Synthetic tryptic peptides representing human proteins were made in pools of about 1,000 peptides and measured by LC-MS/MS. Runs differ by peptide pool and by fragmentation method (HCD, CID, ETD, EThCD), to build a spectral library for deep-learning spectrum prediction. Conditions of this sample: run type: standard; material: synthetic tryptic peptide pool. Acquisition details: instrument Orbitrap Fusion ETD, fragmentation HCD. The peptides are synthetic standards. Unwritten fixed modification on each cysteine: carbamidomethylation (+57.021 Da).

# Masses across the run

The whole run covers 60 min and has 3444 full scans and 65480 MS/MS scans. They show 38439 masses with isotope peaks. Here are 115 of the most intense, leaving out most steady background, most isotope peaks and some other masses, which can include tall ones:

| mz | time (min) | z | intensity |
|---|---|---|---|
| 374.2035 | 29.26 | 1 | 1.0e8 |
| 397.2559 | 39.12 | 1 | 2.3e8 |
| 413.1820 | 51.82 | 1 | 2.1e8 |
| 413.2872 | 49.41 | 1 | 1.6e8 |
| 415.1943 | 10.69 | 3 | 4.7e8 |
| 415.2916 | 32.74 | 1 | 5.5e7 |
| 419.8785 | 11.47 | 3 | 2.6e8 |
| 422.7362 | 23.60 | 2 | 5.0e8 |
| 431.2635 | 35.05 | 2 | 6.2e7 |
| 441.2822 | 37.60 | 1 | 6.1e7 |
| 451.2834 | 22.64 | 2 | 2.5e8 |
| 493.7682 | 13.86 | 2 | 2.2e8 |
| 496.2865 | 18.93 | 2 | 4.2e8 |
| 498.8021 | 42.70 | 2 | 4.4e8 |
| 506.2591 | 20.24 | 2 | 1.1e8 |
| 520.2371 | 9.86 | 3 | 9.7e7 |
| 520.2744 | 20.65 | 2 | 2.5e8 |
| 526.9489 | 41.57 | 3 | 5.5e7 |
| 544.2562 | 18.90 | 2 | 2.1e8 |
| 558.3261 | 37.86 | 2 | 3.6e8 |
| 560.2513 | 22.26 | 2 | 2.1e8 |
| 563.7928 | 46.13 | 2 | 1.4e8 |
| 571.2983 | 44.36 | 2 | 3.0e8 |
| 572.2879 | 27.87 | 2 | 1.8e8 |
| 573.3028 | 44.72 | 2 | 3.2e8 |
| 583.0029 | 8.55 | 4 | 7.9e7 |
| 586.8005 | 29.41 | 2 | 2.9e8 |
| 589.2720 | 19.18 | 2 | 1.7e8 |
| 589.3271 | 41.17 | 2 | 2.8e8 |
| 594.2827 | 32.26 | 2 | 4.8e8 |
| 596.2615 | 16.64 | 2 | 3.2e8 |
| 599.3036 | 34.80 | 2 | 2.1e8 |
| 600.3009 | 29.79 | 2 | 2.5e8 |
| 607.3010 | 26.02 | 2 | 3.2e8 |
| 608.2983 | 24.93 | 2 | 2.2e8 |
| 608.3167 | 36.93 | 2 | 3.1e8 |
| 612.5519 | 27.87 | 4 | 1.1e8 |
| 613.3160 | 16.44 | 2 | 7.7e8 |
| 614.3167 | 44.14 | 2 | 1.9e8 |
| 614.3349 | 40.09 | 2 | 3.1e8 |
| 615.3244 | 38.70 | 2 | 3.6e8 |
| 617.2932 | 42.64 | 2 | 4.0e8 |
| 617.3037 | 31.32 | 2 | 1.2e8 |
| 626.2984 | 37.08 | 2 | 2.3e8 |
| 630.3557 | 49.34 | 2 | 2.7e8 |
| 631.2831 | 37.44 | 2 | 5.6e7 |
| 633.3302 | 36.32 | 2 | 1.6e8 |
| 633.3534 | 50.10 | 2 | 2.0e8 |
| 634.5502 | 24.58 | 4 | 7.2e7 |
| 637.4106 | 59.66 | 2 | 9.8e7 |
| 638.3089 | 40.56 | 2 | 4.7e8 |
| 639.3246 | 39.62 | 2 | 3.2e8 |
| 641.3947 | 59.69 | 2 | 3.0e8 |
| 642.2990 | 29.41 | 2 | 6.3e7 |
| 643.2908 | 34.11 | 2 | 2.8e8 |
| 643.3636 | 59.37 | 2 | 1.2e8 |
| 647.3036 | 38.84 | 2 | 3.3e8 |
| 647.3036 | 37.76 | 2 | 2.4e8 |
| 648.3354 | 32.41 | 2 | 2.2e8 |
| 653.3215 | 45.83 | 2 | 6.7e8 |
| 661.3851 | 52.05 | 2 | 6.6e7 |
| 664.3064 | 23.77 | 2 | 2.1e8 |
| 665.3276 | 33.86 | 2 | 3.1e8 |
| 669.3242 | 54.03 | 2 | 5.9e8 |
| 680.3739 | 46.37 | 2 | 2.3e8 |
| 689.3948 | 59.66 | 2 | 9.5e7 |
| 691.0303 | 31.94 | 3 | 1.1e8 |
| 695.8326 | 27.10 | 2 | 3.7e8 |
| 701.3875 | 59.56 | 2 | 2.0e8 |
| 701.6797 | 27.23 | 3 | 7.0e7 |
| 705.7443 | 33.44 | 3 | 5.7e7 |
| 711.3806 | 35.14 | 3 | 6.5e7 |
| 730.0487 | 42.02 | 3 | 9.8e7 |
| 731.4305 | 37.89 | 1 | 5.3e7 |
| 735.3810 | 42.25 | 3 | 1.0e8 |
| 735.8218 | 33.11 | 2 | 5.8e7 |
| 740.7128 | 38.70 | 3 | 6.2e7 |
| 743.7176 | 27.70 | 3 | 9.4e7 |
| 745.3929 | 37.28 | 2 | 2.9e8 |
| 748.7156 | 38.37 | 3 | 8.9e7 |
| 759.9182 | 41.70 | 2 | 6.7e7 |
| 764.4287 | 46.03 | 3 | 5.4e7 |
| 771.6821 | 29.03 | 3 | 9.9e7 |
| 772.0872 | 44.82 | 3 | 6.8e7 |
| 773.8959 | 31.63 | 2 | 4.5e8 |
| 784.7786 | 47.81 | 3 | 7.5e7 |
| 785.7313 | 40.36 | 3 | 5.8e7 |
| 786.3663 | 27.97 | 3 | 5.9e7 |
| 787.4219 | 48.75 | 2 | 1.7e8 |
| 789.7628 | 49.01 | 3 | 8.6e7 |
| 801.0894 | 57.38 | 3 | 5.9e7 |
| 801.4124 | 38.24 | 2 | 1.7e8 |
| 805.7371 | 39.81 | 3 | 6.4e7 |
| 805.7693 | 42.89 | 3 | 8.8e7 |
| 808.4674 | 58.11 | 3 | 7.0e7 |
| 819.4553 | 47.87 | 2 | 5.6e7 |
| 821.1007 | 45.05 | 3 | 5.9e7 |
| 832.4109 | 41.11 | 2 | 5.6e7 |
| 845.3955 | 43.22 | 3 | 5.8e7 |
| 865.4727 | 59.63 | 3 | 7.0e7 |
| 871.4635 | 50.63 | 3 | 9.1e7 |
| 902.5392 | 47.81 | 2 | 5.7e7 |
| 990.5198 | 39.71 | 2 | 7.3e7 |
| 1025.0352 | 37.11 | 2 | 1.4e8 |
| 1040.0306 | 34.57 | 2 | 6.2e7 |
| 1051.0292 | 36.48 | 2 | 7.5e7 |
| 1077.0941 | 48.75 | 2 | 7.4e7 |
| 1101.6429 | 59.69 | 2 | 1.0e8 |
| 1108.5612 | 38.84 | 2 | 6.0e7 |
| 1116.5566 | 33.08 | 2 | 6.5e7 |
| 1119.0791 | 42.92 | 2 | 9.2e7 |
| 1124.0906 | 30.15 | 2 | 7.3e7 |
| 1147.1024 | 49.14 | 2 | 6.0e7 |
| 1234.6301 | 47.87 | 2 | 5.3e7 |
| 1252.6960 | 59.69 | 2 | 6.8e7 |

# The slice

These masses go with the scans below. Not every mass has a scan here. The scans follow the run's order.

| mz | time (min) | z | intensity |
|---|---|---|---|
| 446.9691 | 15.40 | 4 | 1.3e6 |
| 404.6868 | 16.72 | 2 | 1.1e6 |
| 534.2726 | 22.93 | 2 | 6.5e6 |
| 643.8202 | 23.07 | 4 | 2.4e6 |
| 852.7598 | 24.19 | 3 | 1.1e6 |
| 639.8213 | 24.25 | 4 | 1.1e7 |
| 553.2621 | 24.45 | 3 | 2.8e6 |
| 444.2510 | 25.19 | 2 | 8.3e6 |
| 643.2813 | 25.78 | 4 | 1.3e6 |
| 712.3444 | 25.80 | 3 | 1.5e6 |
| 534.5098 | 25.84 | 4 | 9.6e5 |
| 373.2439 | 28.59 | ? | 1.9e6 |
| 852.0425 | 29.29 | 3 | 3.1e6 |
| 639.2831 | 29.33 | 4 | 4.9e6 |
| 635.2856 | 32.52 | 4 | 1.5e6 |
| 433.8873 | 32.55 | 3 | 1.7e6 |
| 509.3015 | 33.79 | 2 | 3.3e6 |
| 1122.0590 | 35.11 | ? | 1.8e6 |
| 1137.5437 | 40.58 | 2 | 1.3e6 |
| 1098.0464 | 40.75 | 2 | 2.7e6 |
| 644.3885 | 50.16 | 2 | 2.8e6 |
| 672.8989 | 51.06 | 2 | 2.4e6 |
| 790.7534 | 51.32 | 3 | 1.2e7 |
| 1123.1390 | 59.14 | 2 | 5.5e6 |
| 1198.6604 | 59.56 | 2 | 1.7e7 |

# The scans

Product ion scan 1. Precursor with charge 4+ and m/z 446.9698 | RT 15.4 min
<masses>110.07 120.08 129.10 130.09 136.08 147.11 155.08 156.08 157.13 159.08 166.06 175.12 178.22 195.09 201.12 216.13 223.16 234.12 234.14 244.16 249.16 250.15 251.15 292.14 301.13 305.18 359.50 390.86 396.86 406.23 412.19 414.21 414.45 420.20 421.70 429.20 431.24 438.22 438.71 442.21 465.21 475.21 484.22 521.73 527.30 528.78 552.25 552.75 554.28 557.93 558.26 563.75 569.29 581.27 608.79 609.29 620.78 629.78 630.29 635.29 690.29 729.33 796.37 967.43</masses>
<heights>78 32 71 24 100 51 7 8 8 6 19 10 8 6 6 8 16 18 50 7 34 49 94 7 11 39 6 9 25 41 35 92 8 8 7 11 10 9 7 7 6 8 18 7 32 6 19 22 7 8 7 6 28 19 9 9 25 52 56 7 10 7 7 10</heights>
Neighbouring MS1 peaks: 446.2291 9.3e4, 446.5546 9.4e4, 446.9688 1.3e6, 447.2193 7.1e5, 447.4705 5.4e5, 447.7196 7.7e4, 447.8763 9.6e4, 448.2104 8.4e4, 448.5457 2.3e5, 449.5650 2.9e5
Annotation: 110.07 = immonium H | 129.10 = y1-18 | 130.09 = y1-17 | 136.08 = immonium Y | 147.11 = y1 | 155.08 = PG internal | 159.08 = AS internal | 195.09 = GH internal | 216.13 = y2-18 | 223.16 = a2 | 234.14 = y2 | 251.15 = b2 | 292.14 = PGH internal | 301.13 = HY internal | 305.18 = y3 | 406.23 = y4 | 414.21 = b3 | 420.20 = y11(3+) | 429.20 = PGHH internal | 475.21 = y8-18(2+) | 484.22 = y8(2+) | 527.30 = b4 | 528.78 = b9(2+) | 552.75 = y9(2+) | 557.93 = y14(3+) | 558.26 = y14(3+) M+1 | 569.29 = y5 | 581.27 = y10(2+) | 608.79 = b10(2+) | 609.29 = b10(2+) M+1 | 620.78 = y11-18(2+) | 629.78 = y11(2+) | 630.29 = y11(2+) M+1 | 690.29 = PGHHTC internal | 729.33 = y6 | 967.43 = y8
Peptide matches:
  LHYIPGHHTCYTASK, confident

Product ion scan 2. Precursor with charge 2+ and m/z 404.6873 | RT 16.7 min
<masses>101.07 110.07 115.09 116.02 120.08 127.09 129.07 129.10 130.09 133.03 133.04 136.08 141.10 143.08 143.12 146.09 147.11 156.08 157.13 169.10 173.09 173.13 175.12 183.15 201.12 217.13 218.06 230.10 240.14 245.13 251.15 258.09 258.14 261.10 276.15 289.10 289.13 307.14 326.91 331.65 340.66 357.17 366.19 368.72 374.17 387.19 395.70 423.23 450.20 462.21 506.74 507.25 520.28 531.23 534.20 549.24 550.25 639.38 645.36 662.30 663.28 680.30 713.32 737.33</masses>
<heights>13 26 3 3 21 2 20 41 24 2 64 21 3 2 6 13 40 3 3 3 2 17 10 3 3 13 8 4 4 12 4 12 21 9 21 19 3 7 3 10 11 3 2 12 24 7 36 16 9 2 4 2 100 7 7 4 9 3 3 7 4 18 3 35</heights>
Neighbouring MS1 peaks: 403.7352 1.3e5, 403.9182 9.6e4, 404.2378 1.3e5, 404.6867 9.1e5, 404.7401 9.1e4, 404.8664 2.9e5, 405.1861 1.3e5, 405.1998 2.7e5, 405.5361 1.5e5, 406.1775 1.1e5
Annotation: 101.07 = a2 | 120.08 = immonium F | 129.07 = b2 | 129.10 = y1-18 | 130.09 = y1-17 | 133.04 = immonium C(cam) | 147.11 = y1 | 217.13 = PF-28 internal | 218.06 = GC internal | 230.10 = CP-28 internal | 245.13 = PF internal | 258.09 = CP internal | 258.14 = y2-18 | 261.10 = a3 | 276.15 = y2 | 289.10 = b3 | 331.65 = y5-18(2+) | 340.66 = y5(2+) | 374.17 = PFE internal | 423.23 = y3 | 520.28 = y4 | 534.20 = CPFE internal | 662.30 = y5-18 | 663.28 = y5-17 | 680.30 = y5 | 737.33 = y6
Peptide matches:
  AGCPFEK, confident

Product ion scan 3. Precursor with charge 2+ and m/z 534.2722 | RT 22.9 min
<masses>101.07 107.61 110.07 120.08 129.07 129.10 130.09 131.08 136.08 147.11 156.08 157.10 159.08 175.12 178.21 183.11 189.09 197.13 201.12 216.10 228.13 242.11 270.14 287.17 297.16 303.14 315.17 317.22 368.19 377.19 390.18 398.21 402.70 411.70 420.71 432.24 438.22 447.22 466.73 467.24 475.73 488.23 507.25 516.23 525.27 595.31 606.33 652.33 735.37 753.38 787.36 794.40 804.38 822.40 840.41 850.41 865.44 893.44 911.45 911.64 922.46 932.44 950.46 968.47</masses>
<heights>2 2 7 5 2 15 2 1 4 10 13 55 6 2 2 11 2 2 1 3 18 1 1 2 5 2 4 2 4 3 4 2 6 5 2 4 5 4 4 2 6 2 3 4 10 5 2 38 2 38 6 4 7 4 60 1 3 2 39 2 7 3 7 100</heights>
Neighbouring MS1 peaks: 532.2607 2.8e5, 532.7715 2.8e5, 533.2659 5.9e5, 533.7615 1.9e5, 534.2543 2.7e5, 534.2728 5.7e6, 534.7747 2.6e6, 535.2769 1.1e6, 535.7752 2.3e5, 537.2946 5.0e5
Annotation: nothing assigned
Peptide matches: unassigned

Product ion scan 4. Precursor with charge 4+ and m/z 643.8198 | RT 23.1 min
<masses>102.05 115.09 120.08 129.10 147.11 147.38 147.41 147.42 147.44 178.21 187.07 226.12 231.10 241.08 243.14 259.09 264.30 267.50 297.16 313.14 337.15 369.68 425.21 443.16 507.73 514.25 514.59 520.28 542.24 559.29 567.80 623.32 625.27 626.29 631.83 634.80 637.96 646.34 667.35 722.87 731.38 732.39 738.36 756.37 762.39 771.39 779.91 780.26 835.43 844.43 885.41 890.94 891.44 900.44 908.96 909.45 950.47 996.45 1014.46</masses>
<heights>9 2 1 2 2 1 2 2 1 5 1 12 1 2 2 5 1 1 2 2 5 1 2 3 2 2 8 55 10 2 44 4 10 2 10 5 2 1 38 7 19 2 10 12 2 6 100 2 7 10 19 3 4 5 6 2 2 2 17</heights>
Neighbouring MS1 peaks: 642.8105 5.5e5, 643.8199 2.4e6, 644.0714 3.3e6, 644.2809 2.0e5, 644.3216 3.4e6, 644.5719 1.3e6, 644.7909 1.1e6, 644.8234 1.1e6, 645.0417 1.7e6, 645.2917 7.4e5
Annotation: 102.05 = immonium E | 226.12 = PQ internal | 231.10 = EE-28 internal | 241.08 = EE-18 internal | 243.14 = IE internal | 259.09 = EE internal | 297.16 = PQA internal | 313.14 = b6-18(2+) | 369.68 = b7-18(2+) | 425.21 = PQAQ internal | 443.16 = b4 | 507.73 = b9(2+) | 514.25 = a5 | 520.28 = y13(3+) | 542.24 = b5 | 559.29 = y9-17(2+) | 567.80 = y9(2+) | 623.32 = y10-17(2+) | 625.27 = b6-18 | 631.83 = y10(2+) | 667.35 = y11(2+) | 722.87 = y12-17(2+) | 731.38 = y12(2+) | 738.36 = b7-18 | 756.37 = b7 | 771.39 = y13-17(2+) | 779.91 = y13(2+) | 835.43 = y14-18(2+) | 844.43 = y14(2+) | 885.41 = b8 | 900.44 = y15-17(2+) | 908.96 = y15(2+) | 909.45 = y15(2+) M+1 | 950.47 = b9-64 | 996.45 = b9-18 | 1014.46 = b9
Peptide matches:
  M[+15.9949]SHAVTIEEPQAQPQVSQTRYR, fairly confident

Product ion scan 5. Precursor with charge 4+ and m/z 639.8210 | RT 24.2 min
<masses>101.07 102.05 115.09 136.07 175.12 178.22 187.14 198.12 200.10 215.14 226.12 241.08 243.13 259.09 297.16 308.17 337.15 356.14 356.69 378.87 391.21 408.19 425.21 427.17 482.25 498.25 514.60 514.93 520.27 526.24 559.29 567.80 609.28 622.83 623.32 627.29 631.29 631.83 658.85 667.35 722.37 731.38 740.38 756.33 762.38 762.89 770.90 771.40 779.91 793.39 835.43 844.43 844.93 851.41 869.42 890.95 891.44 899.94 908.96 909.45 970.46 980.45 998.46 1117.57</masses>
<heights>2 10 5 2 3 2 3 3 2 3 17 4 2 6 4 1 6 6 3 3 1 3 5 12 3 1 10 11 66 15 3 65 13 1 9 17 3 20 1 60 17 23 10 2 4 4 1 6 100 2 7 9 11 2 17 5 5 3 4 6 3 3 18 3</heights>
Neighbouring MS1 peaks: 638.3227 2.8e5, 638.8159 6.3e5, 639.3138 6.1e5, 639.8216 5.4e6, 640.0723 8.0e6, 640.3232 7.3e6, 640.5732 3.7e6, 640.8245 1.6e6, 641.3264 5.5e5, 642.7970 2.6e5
Compared with scan 4, this peptide measures about 16.00 Da lighter. Recurring here: that scan's y9(2+), y10(2+), y11(2+), y12(2+), y13(2+), y13(3+), y14(2+) and y15(2+). Moved by the same mass: that scan's b4 to 427.17, b5 to 526.24, b7 to 740.38, b8 to 869.42, b9 to 998.46.
Annotation: 101.07 = immonium Q | 102.05 = immonium E | 136.07 = immonium Y | 175.12 = y1 | 187.14 = TI-28 internal | 198.12 = PQ-28 internal | 200.10 = QA internal | 215.14 = TI internal | 226.12 = PQ internal | 241.08 = EE-18 internal | 243.13 = IE internal | 259.09 = EE internal | 297.16 = PQA internal | 308.17 = HAV internal | 356.14 = b3 | 378.87 = y9(3+) | 425.21 = PQAQ internal | 427.17 = b4 | 498.25 = a5 | 520.27 = y13(3+) | 526.24 = b5 | 559.29 = y9-17(2+) | 567.80 = y9(2+) | 609.28 = b6-18 | 622.83 = y10-18(2+) | 623.32 = y10-17(2+) | 627.29 = b6 | 631.83 = y10(2+) | 667.35 = y11(2+) | 722.37 = b7-18 | 731.38 = y12(2+) | 740.38 = b7 | 770.90 = y13-18(2+) | 771.40 = y13-17(2+) | 779.91 = y13(2+) | 793.39 = y6-17 | 835.43 = y14-18(2+) | 844.43 = y14(2+) | 844.93 = y14(2+) M+1 | 851.41 = b8-18 | 869.42 = b8 | 899.94 = y15-18(2+) | 908.96 = y15(2+) | 909.45 = y15(2+) M+1 | 970.46 = a9 | 980.45 = b9-18 | 998.46 = b9 | 1117.57 = y9-17
Peptide matches:
  MSHAVTIEEPQAQPQVSQTRYR, confident

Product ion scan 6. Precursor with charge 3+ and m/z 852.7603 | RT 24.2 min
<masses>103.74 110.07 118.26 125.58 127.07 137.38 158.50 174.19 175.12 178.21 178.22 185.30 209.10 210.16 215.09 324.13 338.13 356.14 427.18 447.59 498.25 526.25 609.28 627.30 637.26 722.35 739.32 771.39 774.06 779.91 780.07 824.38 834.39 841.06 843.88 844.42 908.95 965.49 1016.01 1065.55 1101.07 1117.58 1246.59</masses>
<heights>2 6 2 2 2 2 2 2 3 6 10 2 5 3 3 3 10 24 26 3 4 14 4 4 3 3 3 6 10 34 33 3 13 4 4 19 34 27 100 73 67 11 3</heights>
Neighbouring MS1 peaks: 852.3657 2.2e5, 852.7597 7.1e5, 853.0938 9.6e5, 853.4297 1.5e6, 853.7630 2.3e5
The same neutral mass as scan 5, at another charge and at about the same time. Shared peaks include that scan's b3, b4, b5, b6, y1, y13(2+), y14(2+) and y15(2+).
Annotation: 110.07 = immonium H | 175.12 = y1 | 209.10 = HA internal | 338.13 = b3-18 | 356.14 = b3 | 427.18 = b4 | 498.25 = a5 | 526.25 = b5 | 609.28 = b6-18 | 627.30 = b6 | 771.39 = y13-17(2+) | 779.91 = y13(2+) | 780.07 = y20(3+) | 844.42 = y14(2+) | 908.95 = y15(2+) | 965.49 = y16(2+) | 1016.01 = y17(2+) | 1065.55 = y18(2+) | 1101.07 = y19(2+) | 1117.58 = y9-17
Peptide matches:
  MSHAVTIEEPQAQPQVSQTRYR, fairly confident

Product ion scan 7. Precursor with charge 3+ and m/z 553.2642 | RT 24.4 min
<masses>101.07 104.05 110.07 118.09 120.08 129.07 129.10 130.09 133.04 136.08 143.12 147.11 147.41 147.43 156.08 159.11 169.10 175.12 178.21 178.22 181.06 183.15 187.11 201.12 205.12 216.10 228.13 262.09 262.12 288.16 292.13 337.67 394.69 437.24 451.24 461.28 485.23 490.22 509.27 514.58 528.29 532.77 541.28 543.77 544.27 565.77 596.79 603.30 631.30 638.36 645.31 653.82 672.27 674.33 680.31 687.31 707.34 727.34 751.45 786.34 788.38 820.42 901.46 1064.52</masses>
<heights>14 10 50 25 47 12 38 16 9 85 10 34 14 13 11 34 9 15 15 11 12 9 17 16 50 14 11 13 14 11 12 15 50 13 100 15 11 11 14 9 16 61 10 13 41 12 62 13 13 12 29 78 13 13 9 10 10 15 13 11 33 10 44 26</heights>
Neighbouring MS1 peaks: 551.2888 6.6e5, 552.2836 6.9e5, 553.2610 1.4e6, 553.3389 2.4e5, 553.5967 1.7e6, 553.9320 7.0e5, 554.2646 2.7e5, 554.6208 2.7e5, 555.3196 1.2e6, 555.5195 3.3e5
Annotation: 101.07 = immonium Q | 104.05 = immonium M | 110.07 = immonium H | 118.09 = y1 | 136.08 = immonium Y | 187.11 = y2-18 | 205.12 = y2 | 216.10 = b2 | 228.13 = NL internal | 262.09 = NM[+15.9949] internal | 288.16 = y3-64 | 292.13 = YQ internal | 337.67 = b6(2+) | 394.69 = b7(2+) | 451.24 = b8(2+) | 490.22 = b4 | 532.77 = b9(2+) | 596.79 = b10(2+) | 603.30 = b5 | 645.31 = b11-17(2+) | 653.82 = b11(2+) | 674.33 = b6 | 727.34 = b12(2+) | 788.38 = b7 | 901.46 = b8 | 1064.52 = b9
Peptide matches:
  TNHHLANLYQNM[+15.9949]SV, confident

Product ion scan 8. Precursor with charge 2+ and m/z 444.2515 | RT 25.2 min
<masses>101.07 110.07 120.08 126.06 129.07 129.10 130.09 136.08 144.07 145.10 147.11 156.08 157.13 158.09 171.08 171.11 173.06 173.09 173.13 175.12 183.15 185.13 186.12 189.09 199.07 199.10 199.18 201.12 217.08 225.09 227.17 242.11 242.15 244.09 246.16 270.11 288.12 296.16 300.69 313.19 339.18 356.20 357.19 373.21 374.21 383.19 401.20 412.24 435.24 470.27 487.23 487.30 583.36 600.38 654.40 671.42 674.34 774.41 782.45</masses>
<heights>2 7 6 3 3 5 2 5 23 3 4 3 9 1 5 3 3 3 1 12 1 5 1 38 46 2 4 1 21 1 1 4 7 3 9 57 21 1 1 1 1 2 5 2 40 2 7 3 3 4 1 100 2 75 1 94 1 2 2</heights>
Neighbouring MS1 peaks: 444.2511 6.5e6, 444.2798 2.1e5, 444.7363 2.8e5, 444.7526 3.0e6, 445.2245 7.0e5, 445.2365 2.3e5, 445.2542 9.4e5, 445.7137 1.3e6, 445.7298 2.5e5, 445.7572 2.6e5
Annotation: 101.07 = immonium Q | 145.10 = TA-28 internal | 157.13 = AL-28 internal | 158.09 = y1-17 | 173.09 = TA internal | 175.12 = y1 | 185.13 = AL internal | 189.09 = a2 | 199.07 = b2-18 | 199.18 = LL-28 internal | 217.08 = b2 | 227.17 = LL internal | 242.15 = LQ internal | 246.16 = y2 | 270.11 = b3-18 | 288.12 = b3 | 300.69 = y5(2+) | 313.19 = LQA internal | 356.20 = y3-18 | 357.19 = y3-17 | 373.21 = a4 | 374.21 = y3 | 383.19 = b4-18 | 401.20 = b4 | 435.24 = p-18(2+) | 470.27 = y4-17 | 487.30 = y4 | 583.36 = y5-17 | 600.38 = y5 | 654.40 = y6-17 | 671.42 = y6
Peptide matches:
  DTALLQAR, confident

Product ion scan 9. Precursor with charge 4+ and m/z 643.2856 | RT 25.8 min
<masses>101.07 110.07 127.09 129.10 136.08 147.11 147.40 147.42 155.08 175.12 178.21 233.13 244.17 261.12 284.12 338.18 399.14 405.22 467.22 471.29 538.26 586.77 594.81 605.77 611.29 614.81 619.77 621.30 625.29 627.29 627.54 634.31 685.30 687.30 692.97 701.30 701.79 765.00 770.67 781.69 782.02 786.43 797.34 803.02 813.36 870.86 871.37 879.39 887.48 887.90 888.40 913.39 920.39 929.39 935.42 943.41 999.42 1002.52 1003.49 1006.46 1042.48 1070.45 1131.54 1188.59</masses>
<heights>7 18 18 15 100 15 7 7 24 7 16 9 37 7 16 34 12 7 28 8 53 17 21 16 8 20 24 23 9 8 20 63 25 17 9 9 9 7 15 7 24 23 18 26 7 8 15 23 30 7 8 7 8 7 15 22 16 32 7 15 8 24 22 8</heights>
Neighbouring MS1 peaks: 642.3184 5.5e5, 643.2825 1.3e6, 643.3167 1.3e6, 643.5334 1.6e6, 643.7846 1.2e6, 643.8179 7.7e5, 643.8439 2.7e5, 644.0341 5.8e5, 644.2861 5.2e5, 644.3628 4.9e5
Annotation: 101.07 = immonium Q | 110.07 = immonium H | 136.08 = immonium Y | 175.12 = y1 | 233.13 = a2 | 261.12 = b2 | 338.18 = y2 | 405.22 = PAVH internal | 467.22 = y3 | 538.26 = y4 | 621.30 = y5-64 | 627.29 = p-64(4+) | 627.54 = p-64(4+) M+1 | 685.30 = y5 | 701.30 = b12(2+) | 701.79 = b12(2+) M+1 | 770.67 = y20(3+) | 797.34 = y14(2+) | 803.02 = y21(3+) | 813.36 = y6 | 870.86 = y15(2+) | 871.37 = y15(2+) M+1 | 879.39 = b16(2+) | 935.42 = y8-64 | 943.41 = b17(2+) | 999.42 = y8 | 1006.46 = y9-64 | 1070.45 = y9
Peptide matches:
  YPAVHVYM[+15.9949]DGDHVAGEQM[+15.9949]AEYR, confident

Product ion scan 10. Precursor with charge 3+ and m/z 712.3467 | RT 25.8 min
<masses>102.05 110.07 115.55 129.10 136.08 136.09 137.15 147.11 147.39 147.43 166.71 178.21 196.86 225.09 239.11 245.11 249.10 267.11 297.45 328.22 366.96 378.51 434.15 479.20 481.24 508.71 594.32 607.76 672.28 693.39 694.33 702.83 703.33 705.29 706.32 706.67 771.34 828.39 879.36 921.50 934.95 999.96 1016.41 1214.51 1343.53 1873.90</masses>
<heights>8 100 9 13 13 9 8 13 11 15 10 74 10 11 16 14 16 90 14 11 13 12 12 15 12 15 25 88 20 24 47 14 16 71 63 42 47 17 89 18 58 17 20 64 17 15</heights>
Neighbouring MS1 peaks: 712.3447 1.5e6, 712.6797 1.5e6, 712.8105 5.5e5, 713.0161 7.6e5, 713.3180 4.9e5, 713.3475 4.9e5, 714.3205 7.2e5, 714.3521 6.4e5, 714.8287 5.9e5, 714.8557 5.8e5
Annotation: 102.05 = immonium E | 110.07 = immonium H | 225.09 = HS internal | 239.11 = a2 | 249.10 = b2-18 | 267.11 = b2 | 328.22 = TLL internal | 479.20 = y4 | 481.24 = b4 | 508.71 = y9(2+) | 594.32 = b5 | 607.76 = y11(2+) | 672.28 = y12(2+) | 693.39 = b6 | 705.29 = y6 | 706.67 = p-17(3+) | 771.34 = y14(2+) | 921.50 = b8 | 934.95 = y17(2+) | 1016.41 = y9 | 1214.51 = y11
Peptide matches:
  HETLLVVEPTHSSPEGSCR, confident

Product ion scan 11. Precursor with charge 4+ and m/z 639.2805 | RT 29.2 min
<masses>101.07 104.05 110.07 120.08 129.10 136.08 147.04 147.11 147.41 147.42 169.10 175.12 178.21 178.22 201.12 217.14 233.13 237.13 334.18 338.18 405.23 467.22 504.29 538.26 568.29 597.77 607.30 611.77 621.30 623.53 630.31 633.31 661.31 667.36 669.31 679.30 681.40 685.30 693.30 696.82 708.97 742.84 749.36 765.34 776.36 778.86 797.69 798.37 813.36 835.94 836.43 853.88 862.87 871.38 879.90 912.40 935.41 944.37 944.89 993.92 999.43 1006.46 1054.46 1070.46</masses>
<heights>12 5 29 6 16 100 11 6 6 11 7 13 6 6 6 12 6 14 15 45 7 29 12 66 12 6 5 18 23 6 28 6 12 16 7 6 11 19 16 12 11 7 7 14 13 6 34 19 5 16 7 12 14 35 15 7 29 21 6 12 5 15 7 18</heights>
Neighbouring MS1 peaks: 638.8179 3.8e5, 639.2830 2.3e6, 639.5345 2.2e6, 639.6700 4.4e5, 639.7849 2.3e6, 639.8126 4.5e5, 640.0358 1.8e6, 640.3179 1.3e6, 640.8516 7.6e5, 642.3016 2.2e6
Relative to scan 9, the neutral mass is about 16.02 Da lighter. Recurring here: that scan's y1, y2, y3, y4, y5, y6, y8 and y9. Shifted by that mass, divided by the ion's charge: scan 9's b12(2+) to 693.30, b16(2+) to 871.38, b17(2+) to 935.41, y15(2+) to 862.87, y20(3+) to 765.34.
Annotation: 101.07 = immonium Q | 104.05 = immonium M | 110.07 = immonium H | 136.08 = immonium Y | 169.10 = PA internal | 175.12 = y1 | 233.13 = a2 | 237.13 = VH internal | 334.18 = b6(2+) | 338.18 = y2 | 405.23 = PAVH internal | 467.22 = y3 | 504.29 = PAVHV internal | 538.26 = y4 | 568.29 = b5 | 621.30 = y5-64 | 667.36 = b6 | 685.30 = y5 | 693.30 = b12(2+) | 742.84 = b13(2+) | 749.36 = y6-64 | 765.34 = y20(3+) | 797.69 = y21(3+) | 813.36 = y6 | 862.87 = y15(2+) | 871.38 = b16(2+) | 912.40 = y16-64(2+) | 935.41 = b17(2+) | 944.37 = y16(2+) | 944.89 = y16(2+) M+1 | 993.92 = y17(2+) | 999.43 = y8 | 1006.46 = y9-64 | 1070.46 = y9
Peptide matches:
  YPAVHVYMDGDHVAGEQM[+15.9949]AEYR, fairly confident

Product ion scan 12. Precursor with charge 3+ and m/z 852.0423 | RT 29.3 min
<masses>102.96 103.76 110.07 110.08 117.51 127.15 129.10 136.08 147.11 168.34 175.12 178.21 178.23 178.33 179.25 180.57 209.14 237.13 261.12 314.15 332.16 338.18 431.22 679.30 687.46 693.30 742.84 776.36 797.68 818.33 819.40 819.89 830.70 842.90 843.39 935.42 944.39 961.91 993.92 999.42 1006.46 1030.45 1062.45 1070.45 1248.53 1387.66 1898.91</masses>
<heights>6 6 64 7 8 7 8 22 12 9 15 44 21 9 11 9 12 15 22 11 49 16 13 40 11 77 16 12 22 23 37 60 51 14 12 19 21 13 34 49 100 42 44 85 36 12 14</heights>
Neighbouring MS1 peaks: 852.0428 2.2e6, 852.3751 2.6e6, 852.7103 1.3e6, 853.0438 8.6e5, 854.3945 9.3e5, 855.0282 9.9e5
Same neutral mass as scan 11, at another charge and at about the same time. Shared peaks include that scan's b17(2+), y1, y2, y8, y9, y16(2+), y17(2+) and y21(3+).
Annotation: 110.07 = immonium H | 136.08 = immonium Y | 175.12 = y1 | 209.14 = VH-28 internal | 237.13 = VH internal | 261.12 = b2 | 314.15 = b3-18 | 332.16 = b3 | 338.18 = y2 | 431.22 = b4 | 693.30 = b12(2+) | 742.84 = b13(2+) | 797.68 = y21(3+) | 830.70 = p-64(3+) | 935.42 = b17(2+) | 944.39 = y16(2+) | 961.91 = y17-64(2+) | 993.92 = y17(2+) | 999.42 = y8 | 1006.46 = y9-64 | 1030.45 = y18-64(2+) | 1062.45 = y18(2+) | 1070.45 = y9 | 1248.53 = b11
Peptide matches:
  YPAVHVYMDGDHVAGEQM[+15.9949]AEYR, confident

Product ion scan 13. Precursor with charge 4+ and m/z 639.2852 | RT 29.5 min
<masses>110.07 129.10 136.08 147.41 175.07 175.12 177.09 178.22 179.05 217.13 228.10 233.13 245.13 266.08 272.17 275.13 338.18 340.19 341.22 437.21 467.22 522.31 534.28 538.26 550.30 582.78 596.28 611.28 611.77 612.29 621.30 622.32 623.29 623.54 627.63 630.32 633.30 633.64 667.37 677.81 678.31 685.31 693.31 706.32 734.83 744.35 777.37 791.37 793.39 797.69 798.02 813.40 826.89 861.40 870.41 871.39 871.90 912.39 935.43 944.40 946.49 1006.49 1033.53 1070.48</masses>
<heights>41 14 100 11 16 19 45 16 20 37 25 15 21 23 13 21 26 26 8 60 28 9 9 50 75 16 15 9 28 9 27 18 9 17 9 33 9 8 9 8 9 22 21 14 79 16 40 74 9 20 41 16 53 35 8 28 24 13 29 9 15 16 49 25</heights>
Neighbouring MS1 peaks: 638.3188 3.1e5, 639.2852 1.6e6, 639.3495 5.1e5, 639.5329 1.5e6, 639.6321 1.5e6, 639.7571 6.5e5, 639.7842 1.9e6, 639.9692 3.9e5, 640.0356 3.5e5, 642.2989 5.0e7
The same neutral mass as scan 12, at another charge and at about the same time. The peaks in common include that scan's b12(2+), b17(2+), y1, y2, y16(2+) and y21(3+).
Annotation: 110.07 = immonium H | 136.08 = immonium Y | 175.12 = y1 | 233.13 = a2 | 338.18 = y2 | 467.22 = y3 | 538.26 = y4 | 550.30 = b5-18 | 621.30 = y5-64 | 623.29 = p-64(4+) | 623.54 = p-64(4+) M+1 | 667.37 = b6 | 685.31 = y5 | 693.31 = b12(2+) | 797.69 = y21(3+) | 798.02 = y21(3+) M+1 | 871.39 = b16(2+) | 871.90 = b16(2+) M+1 | 912.39 = y16-64(2+) | 935.43 = b17(2+) | 944.40 = y16(2+) | 1070.48 = y9
Peptide matches:
  YPAVHVYMDGDHVAGEQM[+15.9949]AEYR, fairly confident

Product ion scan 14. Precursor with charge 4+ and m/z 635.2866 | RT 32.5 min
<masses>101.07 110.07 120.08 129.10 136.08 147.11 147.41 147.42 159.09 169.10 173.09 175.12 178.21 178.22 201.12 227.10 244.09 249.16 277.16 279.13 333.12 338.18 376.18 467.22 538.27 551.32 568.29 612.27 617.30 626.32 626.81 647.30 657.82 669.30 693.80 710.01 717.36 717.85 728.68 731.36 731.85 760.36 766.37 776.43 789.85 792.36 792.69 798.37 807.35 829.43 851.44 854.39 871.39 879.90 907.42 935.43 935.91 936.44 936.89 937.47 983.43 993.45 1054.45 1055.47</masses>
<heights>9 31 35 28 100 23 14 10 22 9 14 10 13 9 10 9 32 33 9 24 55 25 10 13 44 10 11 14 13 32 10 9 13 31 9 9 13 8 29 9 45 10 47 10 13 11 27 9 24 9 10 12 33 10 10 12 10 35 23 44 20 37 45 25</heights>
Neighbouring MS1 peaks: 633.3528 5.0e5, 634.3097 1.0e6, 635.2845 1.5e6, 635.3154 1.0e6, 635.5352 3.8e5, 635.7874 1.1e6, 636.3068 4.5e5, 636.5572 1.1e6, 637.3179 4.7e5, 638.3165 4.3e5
Compared with scan 11, this peptide measures about 15.98 Da lighter. Shared peaks include scan 11's b5, b16(2+), b17(2+), y1, y2, y3 and y4. Shifted by that mass, divided by the ion's charge: that scan's y21(3+) to 792.36.
Annotation: 101.07 = immonium Q | 110.07 = immonium H | 136.08 = immonium Y | 175.12 = y1 | 338.18 = y2 | 467.22 = y3 | 538.27 = y4 | 568.29 = b5 | 669.30 = y5 | 792.36 = y21(3+) | 792.69 = y21(3+) M+1 | 871.39 = b16(2+) | 935.43 = b17(2+) | 983.43 = y8 | 1054.45 = y9 | 1055.47 = y9 M+1
Peptide matches:
  YPAVHVYMDGDHVAGEQMAEYR, fairly confident

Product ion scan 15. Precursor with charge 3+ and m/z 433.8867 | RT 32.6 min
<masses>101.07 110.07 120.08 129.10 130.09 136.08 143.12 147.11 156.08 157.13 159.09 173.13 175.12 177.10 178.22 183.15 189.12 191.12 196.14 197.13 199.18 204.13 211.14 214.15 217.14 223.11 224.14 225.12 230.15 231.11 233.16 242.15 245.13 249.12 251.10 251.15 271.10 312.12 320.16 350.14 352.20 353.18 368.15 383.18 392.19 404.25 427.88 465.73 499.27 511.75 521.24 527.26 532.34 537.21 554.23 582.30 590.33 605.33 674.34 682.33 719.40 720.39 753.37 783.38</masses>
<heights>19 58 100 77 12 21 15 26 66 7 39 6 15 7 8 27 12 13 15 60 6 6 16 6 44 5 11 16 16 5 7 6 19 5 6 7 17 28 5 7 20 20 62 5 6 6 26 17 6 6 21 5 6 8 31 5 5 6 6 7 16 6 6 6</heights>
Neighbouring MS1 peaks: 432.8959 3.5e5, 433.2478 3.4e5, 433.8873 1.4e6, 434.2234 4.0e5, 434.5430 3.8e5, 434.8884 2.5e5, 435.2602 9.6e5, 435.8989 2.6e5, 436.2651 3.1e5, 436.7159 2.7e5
Annotation: 101.07 = a1 | 110.07 = immonium H | 120.08 = immonium F | 156.08 = y1 | 159.09 = immonium W | 214.15 = a2 | 224.14 = b2-18 | 225.12 = b2-17 | 230.15 = TK internal | 231.11 = FT-18 internal | 242.15 = b2 | 249.12 = FT internal | 271.10 = y2 | 350.14 = y3-18 | 352.20 = b3-18 | 353.18 = b3-17 | 368.15 = y3 | 383.18 = y6-18(2+) | 392.19 = y6(2+) | 427.88 = p-18(3+) | 465.73 = y7(2+) | 499.27 = b4-18 | 521.24 = y8-17(2+) | 527.26 = KWPD internal | 554.23 = y4 | 682.33 = y5 | 783.38 = y6
Peptide matches:
  QLQFTKWPDH, confident

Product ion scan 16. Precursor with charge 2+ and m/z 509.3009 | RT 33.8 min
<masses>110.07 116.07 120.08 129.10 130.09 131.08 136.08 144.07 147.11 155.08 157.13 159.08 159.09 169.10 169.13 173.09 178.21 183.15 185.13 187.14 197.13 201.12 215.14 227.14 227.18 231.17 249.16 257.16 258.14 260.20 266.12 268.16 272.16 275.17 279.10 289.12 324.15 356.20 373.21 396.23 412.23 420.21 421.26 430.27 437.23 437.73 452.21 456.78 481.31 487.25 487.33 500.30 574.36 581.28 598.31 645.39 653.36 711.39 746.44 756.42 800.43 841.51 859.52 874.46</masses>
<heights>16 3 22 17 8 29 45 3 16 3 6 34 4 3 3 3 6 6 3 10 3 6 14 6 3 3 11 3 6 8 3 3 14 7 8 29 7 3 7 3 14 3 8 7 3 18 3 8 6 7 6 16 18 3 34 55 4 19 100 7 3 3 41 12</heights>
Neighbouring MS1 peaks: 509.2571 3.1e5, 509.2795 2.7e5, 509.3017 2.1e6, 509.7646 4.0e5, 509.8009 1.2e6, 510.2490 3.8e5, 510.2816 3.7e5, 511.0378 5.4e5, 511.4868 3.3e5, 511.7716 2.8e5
Annotation: 129.10 = y1-18 | 130.09 = y1-17 | 131.08 = a2 | 147.11 = y1 | 155.08 = TA-18 internal | 157.13 = AL-28 internal | 159.08 = b2 | 173.09 = TA internal | 185.13 = AL internal | 187.14 = LT-28 internal | 197.13 = LT-18 internal | 215.14 = LT internal | 227.18 = LL internal | 260.20 = y2 | 272.16 = b3 | 373.21 = b4 | 421.26 = y8-18(2+) | 430.27 = y8(2+) | 456.78 = y9-18(2+) | 487.33 = y4 | 574.36 = y5 | 645.39 = y6 | 746.44 = y7 | 841.51 = y8-18 | 859.52 = y8
Peptide matches:
  SALTASNLLK, confident

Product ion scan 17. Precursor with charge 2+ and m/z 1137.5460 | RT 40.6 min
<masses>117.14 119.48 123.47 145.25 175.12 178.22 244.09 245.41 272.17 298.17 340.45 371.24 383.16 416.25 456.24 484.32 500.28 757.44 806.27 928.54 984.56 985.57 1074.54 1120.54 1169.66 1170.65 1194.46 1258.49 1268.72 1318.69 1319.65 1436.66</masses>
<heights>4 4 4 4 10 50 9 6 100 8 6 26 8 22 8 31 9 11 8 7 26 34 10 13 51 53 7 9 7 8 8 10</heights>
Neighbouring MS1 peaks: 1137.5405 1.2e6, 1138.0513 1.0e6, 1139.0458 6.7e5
Annotation: 175.12 = y1 | 244.09 = QD internal | 272.17 = y2 | 371.24 = y3 | 484.32 = y4 | 757.44 = y6 | 984.56 = y9 | 1169.66 = y11 | 1170.65 = y11 M+1 | 1268.72 = y12
Peptide matches:
  VQDDM[+15.9949]GTQDVGQGGICILVPR, fairly confident

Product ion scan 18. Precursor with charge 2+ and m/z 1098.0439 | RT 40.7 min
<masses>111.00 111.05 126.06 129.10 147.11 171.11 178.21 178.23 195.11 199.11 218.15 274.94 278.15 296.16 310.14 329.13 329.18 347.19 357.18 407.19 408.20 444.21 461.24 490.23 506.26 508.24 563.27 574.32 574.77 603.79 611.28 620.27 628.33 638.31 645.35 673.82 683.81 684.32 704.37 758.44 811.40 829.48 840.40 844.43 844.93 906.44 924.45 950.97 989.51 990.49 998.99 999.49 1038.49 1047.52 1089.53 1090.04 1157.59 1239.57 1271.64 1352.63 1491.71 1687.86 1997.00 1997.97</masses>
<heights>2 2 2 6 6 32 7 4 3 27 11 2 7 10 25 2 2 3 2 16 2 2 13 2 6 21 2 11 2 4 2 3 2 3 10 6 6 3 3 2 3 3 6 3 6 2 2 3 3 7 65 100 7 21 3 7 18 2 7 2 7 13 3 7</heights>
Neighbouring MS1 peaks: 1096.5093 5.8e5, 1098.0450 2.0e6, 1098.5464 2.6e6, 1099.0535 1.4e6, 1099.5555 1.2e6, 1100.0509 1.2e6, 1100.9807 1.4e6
Annotation: 129.10 = y1-18 | 147.11 = y1 | 195.11 = b2 | 218.15 = y2 | 310.14 = PPD internal | 329.13 = PAC internal | 329.18 = y3-18 | 347.19 = y3 | 357.18 = LNE internal | 407.19 = b4 | 408.20 = b4 M+1 | 444.21 = y4-17 | 461.24 = y4 | 506.26 = PPDPV internal | 563.27 = PPDPVG internal | 574.32 = y5 | 628.33 = y6-17 | 645.35 = y6 | 758.44 = y7 | 829.48 = y8 | 906.44 = b9-18 | 924.45 = b9 | 989.51 = y9 | 1038.49 = b10 | 1089.53 = p-17(2+) | 1090.04 = p-17(2+) M+1 | 1157.59 = y11 | 1271.64 = y12
Peptide matches:
  PPPDPVGTYNPACALALNEAK, fairly confident

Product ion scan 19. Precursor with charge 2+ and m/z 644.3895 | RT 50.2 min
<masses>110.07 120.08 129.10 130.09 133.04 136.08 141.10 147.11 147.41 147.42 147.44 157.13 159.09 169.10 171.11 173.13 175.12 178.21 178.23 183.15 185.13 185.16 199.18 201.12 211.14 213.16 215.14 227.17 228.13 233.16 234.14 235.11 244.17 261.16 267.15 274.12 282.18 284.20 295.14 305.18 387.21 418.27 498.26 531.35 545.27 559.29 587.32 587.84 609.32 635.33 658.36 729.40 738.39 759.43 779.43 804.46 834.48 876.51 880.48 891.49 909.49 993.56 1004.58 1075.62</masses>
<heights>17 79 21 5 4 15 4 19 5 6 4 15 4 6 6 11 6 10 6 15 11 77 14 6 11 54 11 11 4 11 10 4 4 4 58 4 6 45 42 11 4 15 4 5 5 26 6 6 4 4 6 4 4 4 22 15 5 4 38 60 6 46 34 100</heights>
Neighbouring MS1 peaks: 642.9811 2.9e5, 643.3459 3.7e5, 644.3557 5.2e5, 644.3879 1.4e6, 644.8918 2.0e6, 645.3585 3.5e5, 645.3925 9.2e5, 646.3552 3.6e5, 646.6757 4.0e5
Annotation: 129.10 = y1-18 | 130.09 = y1-17 | 133.04 = immonium C(cam) | 147.11 = y1 | 157.13 = AL-28 internal | 171.11 = VA internal | 173.13 = LS-28 internal | 185.13 = AL internal | 185.16 = a2 | 199.18 = LL-28 internal | 201.12 = LS internal | 213.16 = b2 | 227.17 = LL internal | 234.14 = y2 | 274.12 = CL internal | 284.20 = b3 | 305.18 = y3 | 387.21 = CLL internal | 418.27 = y4 | 531.35 = y5 | 804.46 = y7 | 891.49 = y8 | 1004.58 = y9 | 1075.62 = y10
Peptide matches:
  LVALSCLLLASK, confident

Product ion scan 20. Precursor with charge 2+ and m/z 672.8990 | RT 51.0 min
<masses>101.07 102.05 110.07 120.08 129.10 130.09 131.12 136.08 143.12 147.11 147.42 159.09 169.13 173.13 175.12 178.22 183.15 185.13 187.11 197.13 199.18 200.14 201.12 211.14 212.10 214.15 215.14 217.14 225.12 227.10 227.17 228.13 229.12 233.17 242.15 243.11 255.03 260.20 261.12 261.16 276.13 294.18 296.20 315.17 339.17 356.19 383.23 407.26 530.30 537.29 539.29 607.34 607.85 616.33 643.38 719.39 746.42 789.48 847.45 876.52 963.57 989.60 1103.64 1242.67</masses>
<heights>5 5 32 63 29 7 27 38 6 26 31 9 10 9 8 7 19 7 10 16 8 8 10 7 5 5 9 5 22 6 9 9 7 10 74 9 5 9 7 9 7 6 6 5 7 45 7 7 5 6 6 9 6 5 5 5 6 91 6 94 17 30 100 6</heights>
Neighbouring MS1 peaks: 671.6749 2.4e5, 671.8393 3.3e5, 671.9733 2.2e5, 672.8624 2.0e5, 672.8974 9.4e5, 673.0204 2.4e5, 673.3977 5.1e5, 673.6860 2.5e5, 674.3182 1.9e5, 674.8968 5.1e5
Annotation: 101.07 = immonium Q | 120.08 = immonium F | 129.10 = y1-18 | 130.09 = y1-17 | 147.11 = y1 | 173.13 = LS-28 internal | 183.15 = PL-28 internal | 197.13 = LT-18 internal | 200.14 = NL-28 internal | 201.12 = LS internal | 211.14 = PL internal | 214.15 = a2 | 215.14 = LT internal | 225.12 = b2-17 | 228.13 = NL internal | 233.17 = FL-28 internal | 242.15 = b2 | 243.11 = QN internal | 260.20 = y2 | 261.16 = FL internal | 315.17 = NLS internal | 339.17 = b3-17 | 356.19 = b3 | 383.23 = PLTA internal | 407.26 = y3 | 530.30 = PLTAF internal | 607.34 = y11-18(2+) | 607.85 = y11-18(2+) M+1 | 643.38 = PLTAFL internal | 789.48 = y7 | 876.52 = y8 | 989.60 = y9 | 1103.64 = y10
Peptide matches:
  LQNLSPLTAFLK, confident

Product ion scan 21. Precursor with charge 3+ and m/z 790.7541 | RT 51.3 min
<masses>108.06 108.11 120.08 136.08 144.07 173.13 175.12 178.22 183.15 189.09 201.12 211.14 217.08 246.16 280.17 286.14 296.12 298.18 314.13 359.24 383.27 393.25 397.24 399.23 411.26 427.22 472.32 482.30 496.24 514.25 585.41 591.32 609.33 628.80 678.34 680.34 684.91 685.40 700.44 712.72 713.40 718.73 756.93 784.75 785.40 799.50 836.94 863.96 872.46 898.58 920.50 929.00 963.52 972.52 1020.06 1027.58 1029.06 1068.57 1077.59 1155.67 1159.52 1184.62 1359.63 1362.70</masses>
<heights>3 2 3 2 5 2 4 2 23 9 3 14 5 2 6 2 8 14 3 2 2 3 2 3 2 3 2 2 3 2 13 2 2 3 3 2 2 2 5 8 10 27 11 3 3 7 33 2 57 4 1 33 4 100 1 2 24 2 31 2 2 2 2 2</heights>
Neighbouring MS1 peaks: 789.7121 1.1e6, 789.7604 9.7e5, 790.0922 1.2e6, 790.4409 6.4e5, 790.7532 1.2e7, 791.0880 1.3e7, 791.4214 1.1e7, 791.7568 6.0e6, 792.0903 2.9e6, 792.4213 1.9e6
Annotation: 173.13 = LS-28 internal | 175.12 = y1 | 183.15 = PL-28 internal | 189.09 = a2 | 201.12 = LS internal | 211.14 = PL internal | 217.08 = b2 | 246.16 = y2 | 280.17 = PLS-18 internal | 286.14 = a3 | 296.12 = b3-18 | 298.18 = PLS internal | 314.13 = b3 | 359.24 = y3 | 399.23 = a4 | 411.26 = PLSL internal | 427.22 = b4 | 472.32 = y4 | 482.30 = PLSLA internal | 496.24 = b5-18 | 514.25 = b5 | 585.41 = y5 | 609.33 = b6-18 | 684.91 = y12(2+) | 685.40 = y12(2+) M+1 | 700.44 = y6 | 718.73 = y20(3+) | 756.93 = y14(2+) | 784.75 = p-18(3+) | 799.50 = y7 | 836.94 = y15(2+) | 872.46 = y16(2+) | 898.58 = y8 | 920.50 = y17-17(2+) | 929.00 = y17(2+) | 963.52 = y18-18(2+) | 972.52 = y18(2+) | 1020.06 = y19-18(2+) | 1029.06 = y19(2+) | 1068.57 = y20-18(2+) | 1077.59 = y20(2+) | 1155.67 = y10
Peptide matches:
  DTPLSLACSGGRQEVVDLLLAR, confident

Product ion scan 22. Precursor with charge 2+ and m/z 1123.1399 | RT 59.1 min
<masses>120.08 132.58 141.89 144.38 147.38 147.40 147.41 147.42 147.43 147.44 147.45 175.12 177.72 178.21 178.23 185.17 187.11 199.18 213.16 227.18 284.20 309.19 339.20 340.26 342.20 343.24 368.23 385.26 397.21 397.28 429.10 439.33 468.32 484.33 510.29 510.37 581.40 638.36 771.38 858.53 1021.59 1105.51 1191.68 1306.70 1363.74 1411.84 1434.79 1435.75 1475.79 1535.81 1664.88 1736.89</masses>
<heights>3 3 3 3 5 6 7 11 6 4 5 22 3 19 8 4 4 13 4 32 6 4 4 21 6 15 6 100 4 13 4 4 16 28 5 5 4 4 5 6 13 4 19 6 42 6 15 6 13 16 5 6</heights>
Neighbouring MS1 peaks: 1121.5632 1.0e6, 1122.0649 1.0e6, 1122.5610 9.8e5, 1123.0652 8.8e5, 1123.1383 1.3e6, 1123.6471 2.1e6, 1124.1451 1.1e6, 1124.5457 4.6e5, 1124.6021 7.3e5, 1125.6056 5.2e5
Annotation: 120.08 = immonium F | 175.12 = y1 | 185.17 = IV-28 internal | 199.18 = a2 | 213.16 = IV internal | 227.18 = b2 | 284.20 = IVA internal | 340.26 = b3 | 368.23 = y3-17 | 385.26 = y3 | 397.28 = IIVA internal | 439.33 = b4 | 484.33 = y4 | 510.37 = b5 | 581.40 = b6 | 858.53 = y7 | 1021.59 = y8 | 1191.68 = y10 | 1306.70 = y11 | 1363.74 = y12 | 1434.79 = y13 | 1535.81 = y14 | 1664.88 = y15
Peptide matches:
  LIIVAAETAGN[+0.9840]GLYNFIVPLR, fairly confident

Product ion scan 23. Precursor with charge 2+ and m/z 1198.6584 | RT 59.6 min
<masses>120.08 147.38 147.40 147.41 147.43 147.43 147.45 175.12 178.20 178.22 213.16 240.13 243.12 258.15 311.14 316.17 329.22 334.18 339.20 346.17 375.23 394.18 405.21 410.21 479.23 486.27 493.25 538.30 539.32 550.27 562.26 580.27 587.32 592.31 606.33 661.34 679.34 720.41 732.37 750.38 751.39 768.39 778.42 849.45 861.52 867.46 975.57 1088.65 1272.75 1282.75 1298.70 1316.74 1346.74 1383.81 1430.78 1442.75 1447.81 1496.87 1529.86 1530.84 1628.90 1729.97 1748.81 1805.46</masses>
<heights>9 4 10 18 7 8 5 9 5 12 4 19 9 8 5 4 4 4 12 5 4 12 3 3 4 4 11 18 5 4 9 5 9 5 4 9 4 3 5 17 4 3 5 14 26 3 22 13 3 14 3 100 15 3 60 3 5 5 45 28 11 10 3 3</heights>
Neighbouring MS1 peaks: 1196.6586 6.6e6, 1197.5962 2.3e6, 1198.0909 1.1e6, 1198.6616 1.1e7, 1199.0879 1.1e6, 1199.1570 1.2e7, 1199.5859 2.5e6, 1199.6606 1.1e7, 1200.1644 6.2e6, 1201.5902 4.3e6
Annotation: 120.08 = immonium F | 175.12 = y1 | 240.13 = b3-18 | 258.15 = b3 | 311.14 = FY internal | 316.17 = SVF-18 internal | 334.18 = SVF internal | 339.20 = b4-18 | 375.23 = y3 | 405.21 = ASVF internal | 410.21 = VFY internal | 486.27 = b5-18 | 538.30 = y4 | 539.32 = y4 M+1 | 750.38 = b7-18 | 751.39 = b7-18 M+1 | 768.39 = b7 | 849.45 = b8-18 | 861.52 = y7 | 867.46 = b8 | 975.57 = y8 | 1088.65 = y9 | 1316.74 = y11 | 1430.78 = y12 | 1529.86 = y13 | 1628.90 = y14 | 1729.97 = y15
Peptide matches:
  VASVFYTVVNPMLNPLIYSLR, confident

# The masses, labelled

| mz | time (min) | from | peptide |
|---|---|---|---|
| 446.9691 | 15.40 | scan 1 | LHYIPGHHTCYTASK |
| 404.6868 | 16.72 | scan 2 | AGCPFEK |
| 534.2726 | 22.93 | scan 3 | unknown |
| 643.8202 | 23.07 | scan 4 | M[+15.9949]SHAVTIEEPQAQPQVSQTRYR |
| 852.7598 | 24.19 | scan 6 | MSHAVTIEEPQAQPQVSQTRYR |
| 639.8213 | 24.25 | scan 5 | MSHAVTIEEPQAQPQVSQTRYR |
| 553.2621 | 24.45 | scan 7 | TNHHLANLYQNM[+15.9949]SV |
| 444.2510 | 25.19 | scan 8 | DTALLQAR |
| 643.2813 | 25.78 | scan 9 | YPAVHVYM[+15.9949]DGDHVAGEQM[+15.9949]AEYR |
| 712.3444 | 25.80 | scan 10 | HETLLVVEPTHSSPEGSCR |
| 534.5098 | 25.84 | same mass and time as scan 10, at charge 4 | HETLLVVEPTHSSPEGSCR |
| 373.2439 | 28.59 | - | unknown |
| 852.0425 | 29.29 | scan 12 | YPAVHVYMDGDHVAGEQM[+15.9949]AEYR |
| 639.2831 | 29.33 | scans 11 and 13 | YPAVHVYMDGDHVAGEQM[+15.9949]AEYR |
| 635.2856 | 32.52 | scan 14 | YPAVHVYMDGDHVAGEQMAEYR |
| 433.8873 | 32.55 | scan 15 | QLQFTKWPDH |
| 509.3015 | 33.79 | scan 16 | SALTASNLLK |
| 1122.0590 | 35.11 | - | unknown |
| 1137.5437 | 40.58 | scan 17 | VQDDM[+15.9949]GTQDVGQGGICILVPR |
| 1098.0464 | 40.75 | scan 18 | PPPDPVGTYNPACALALNEAK |
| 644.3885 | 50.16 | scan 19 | LVALSCLLLASK |
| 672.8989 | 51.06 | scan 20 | LQNLSPLTAFLK |
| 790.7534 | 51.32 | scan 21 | DTPLSLACSGGRQEVVDLLLAR |
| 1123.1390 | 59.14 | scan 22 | LIIVAAETAGN[+0.9840]GLYNFIVPLR |
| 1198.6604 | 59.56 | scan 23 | VASVFYTVVNPMLNPLIYSLR |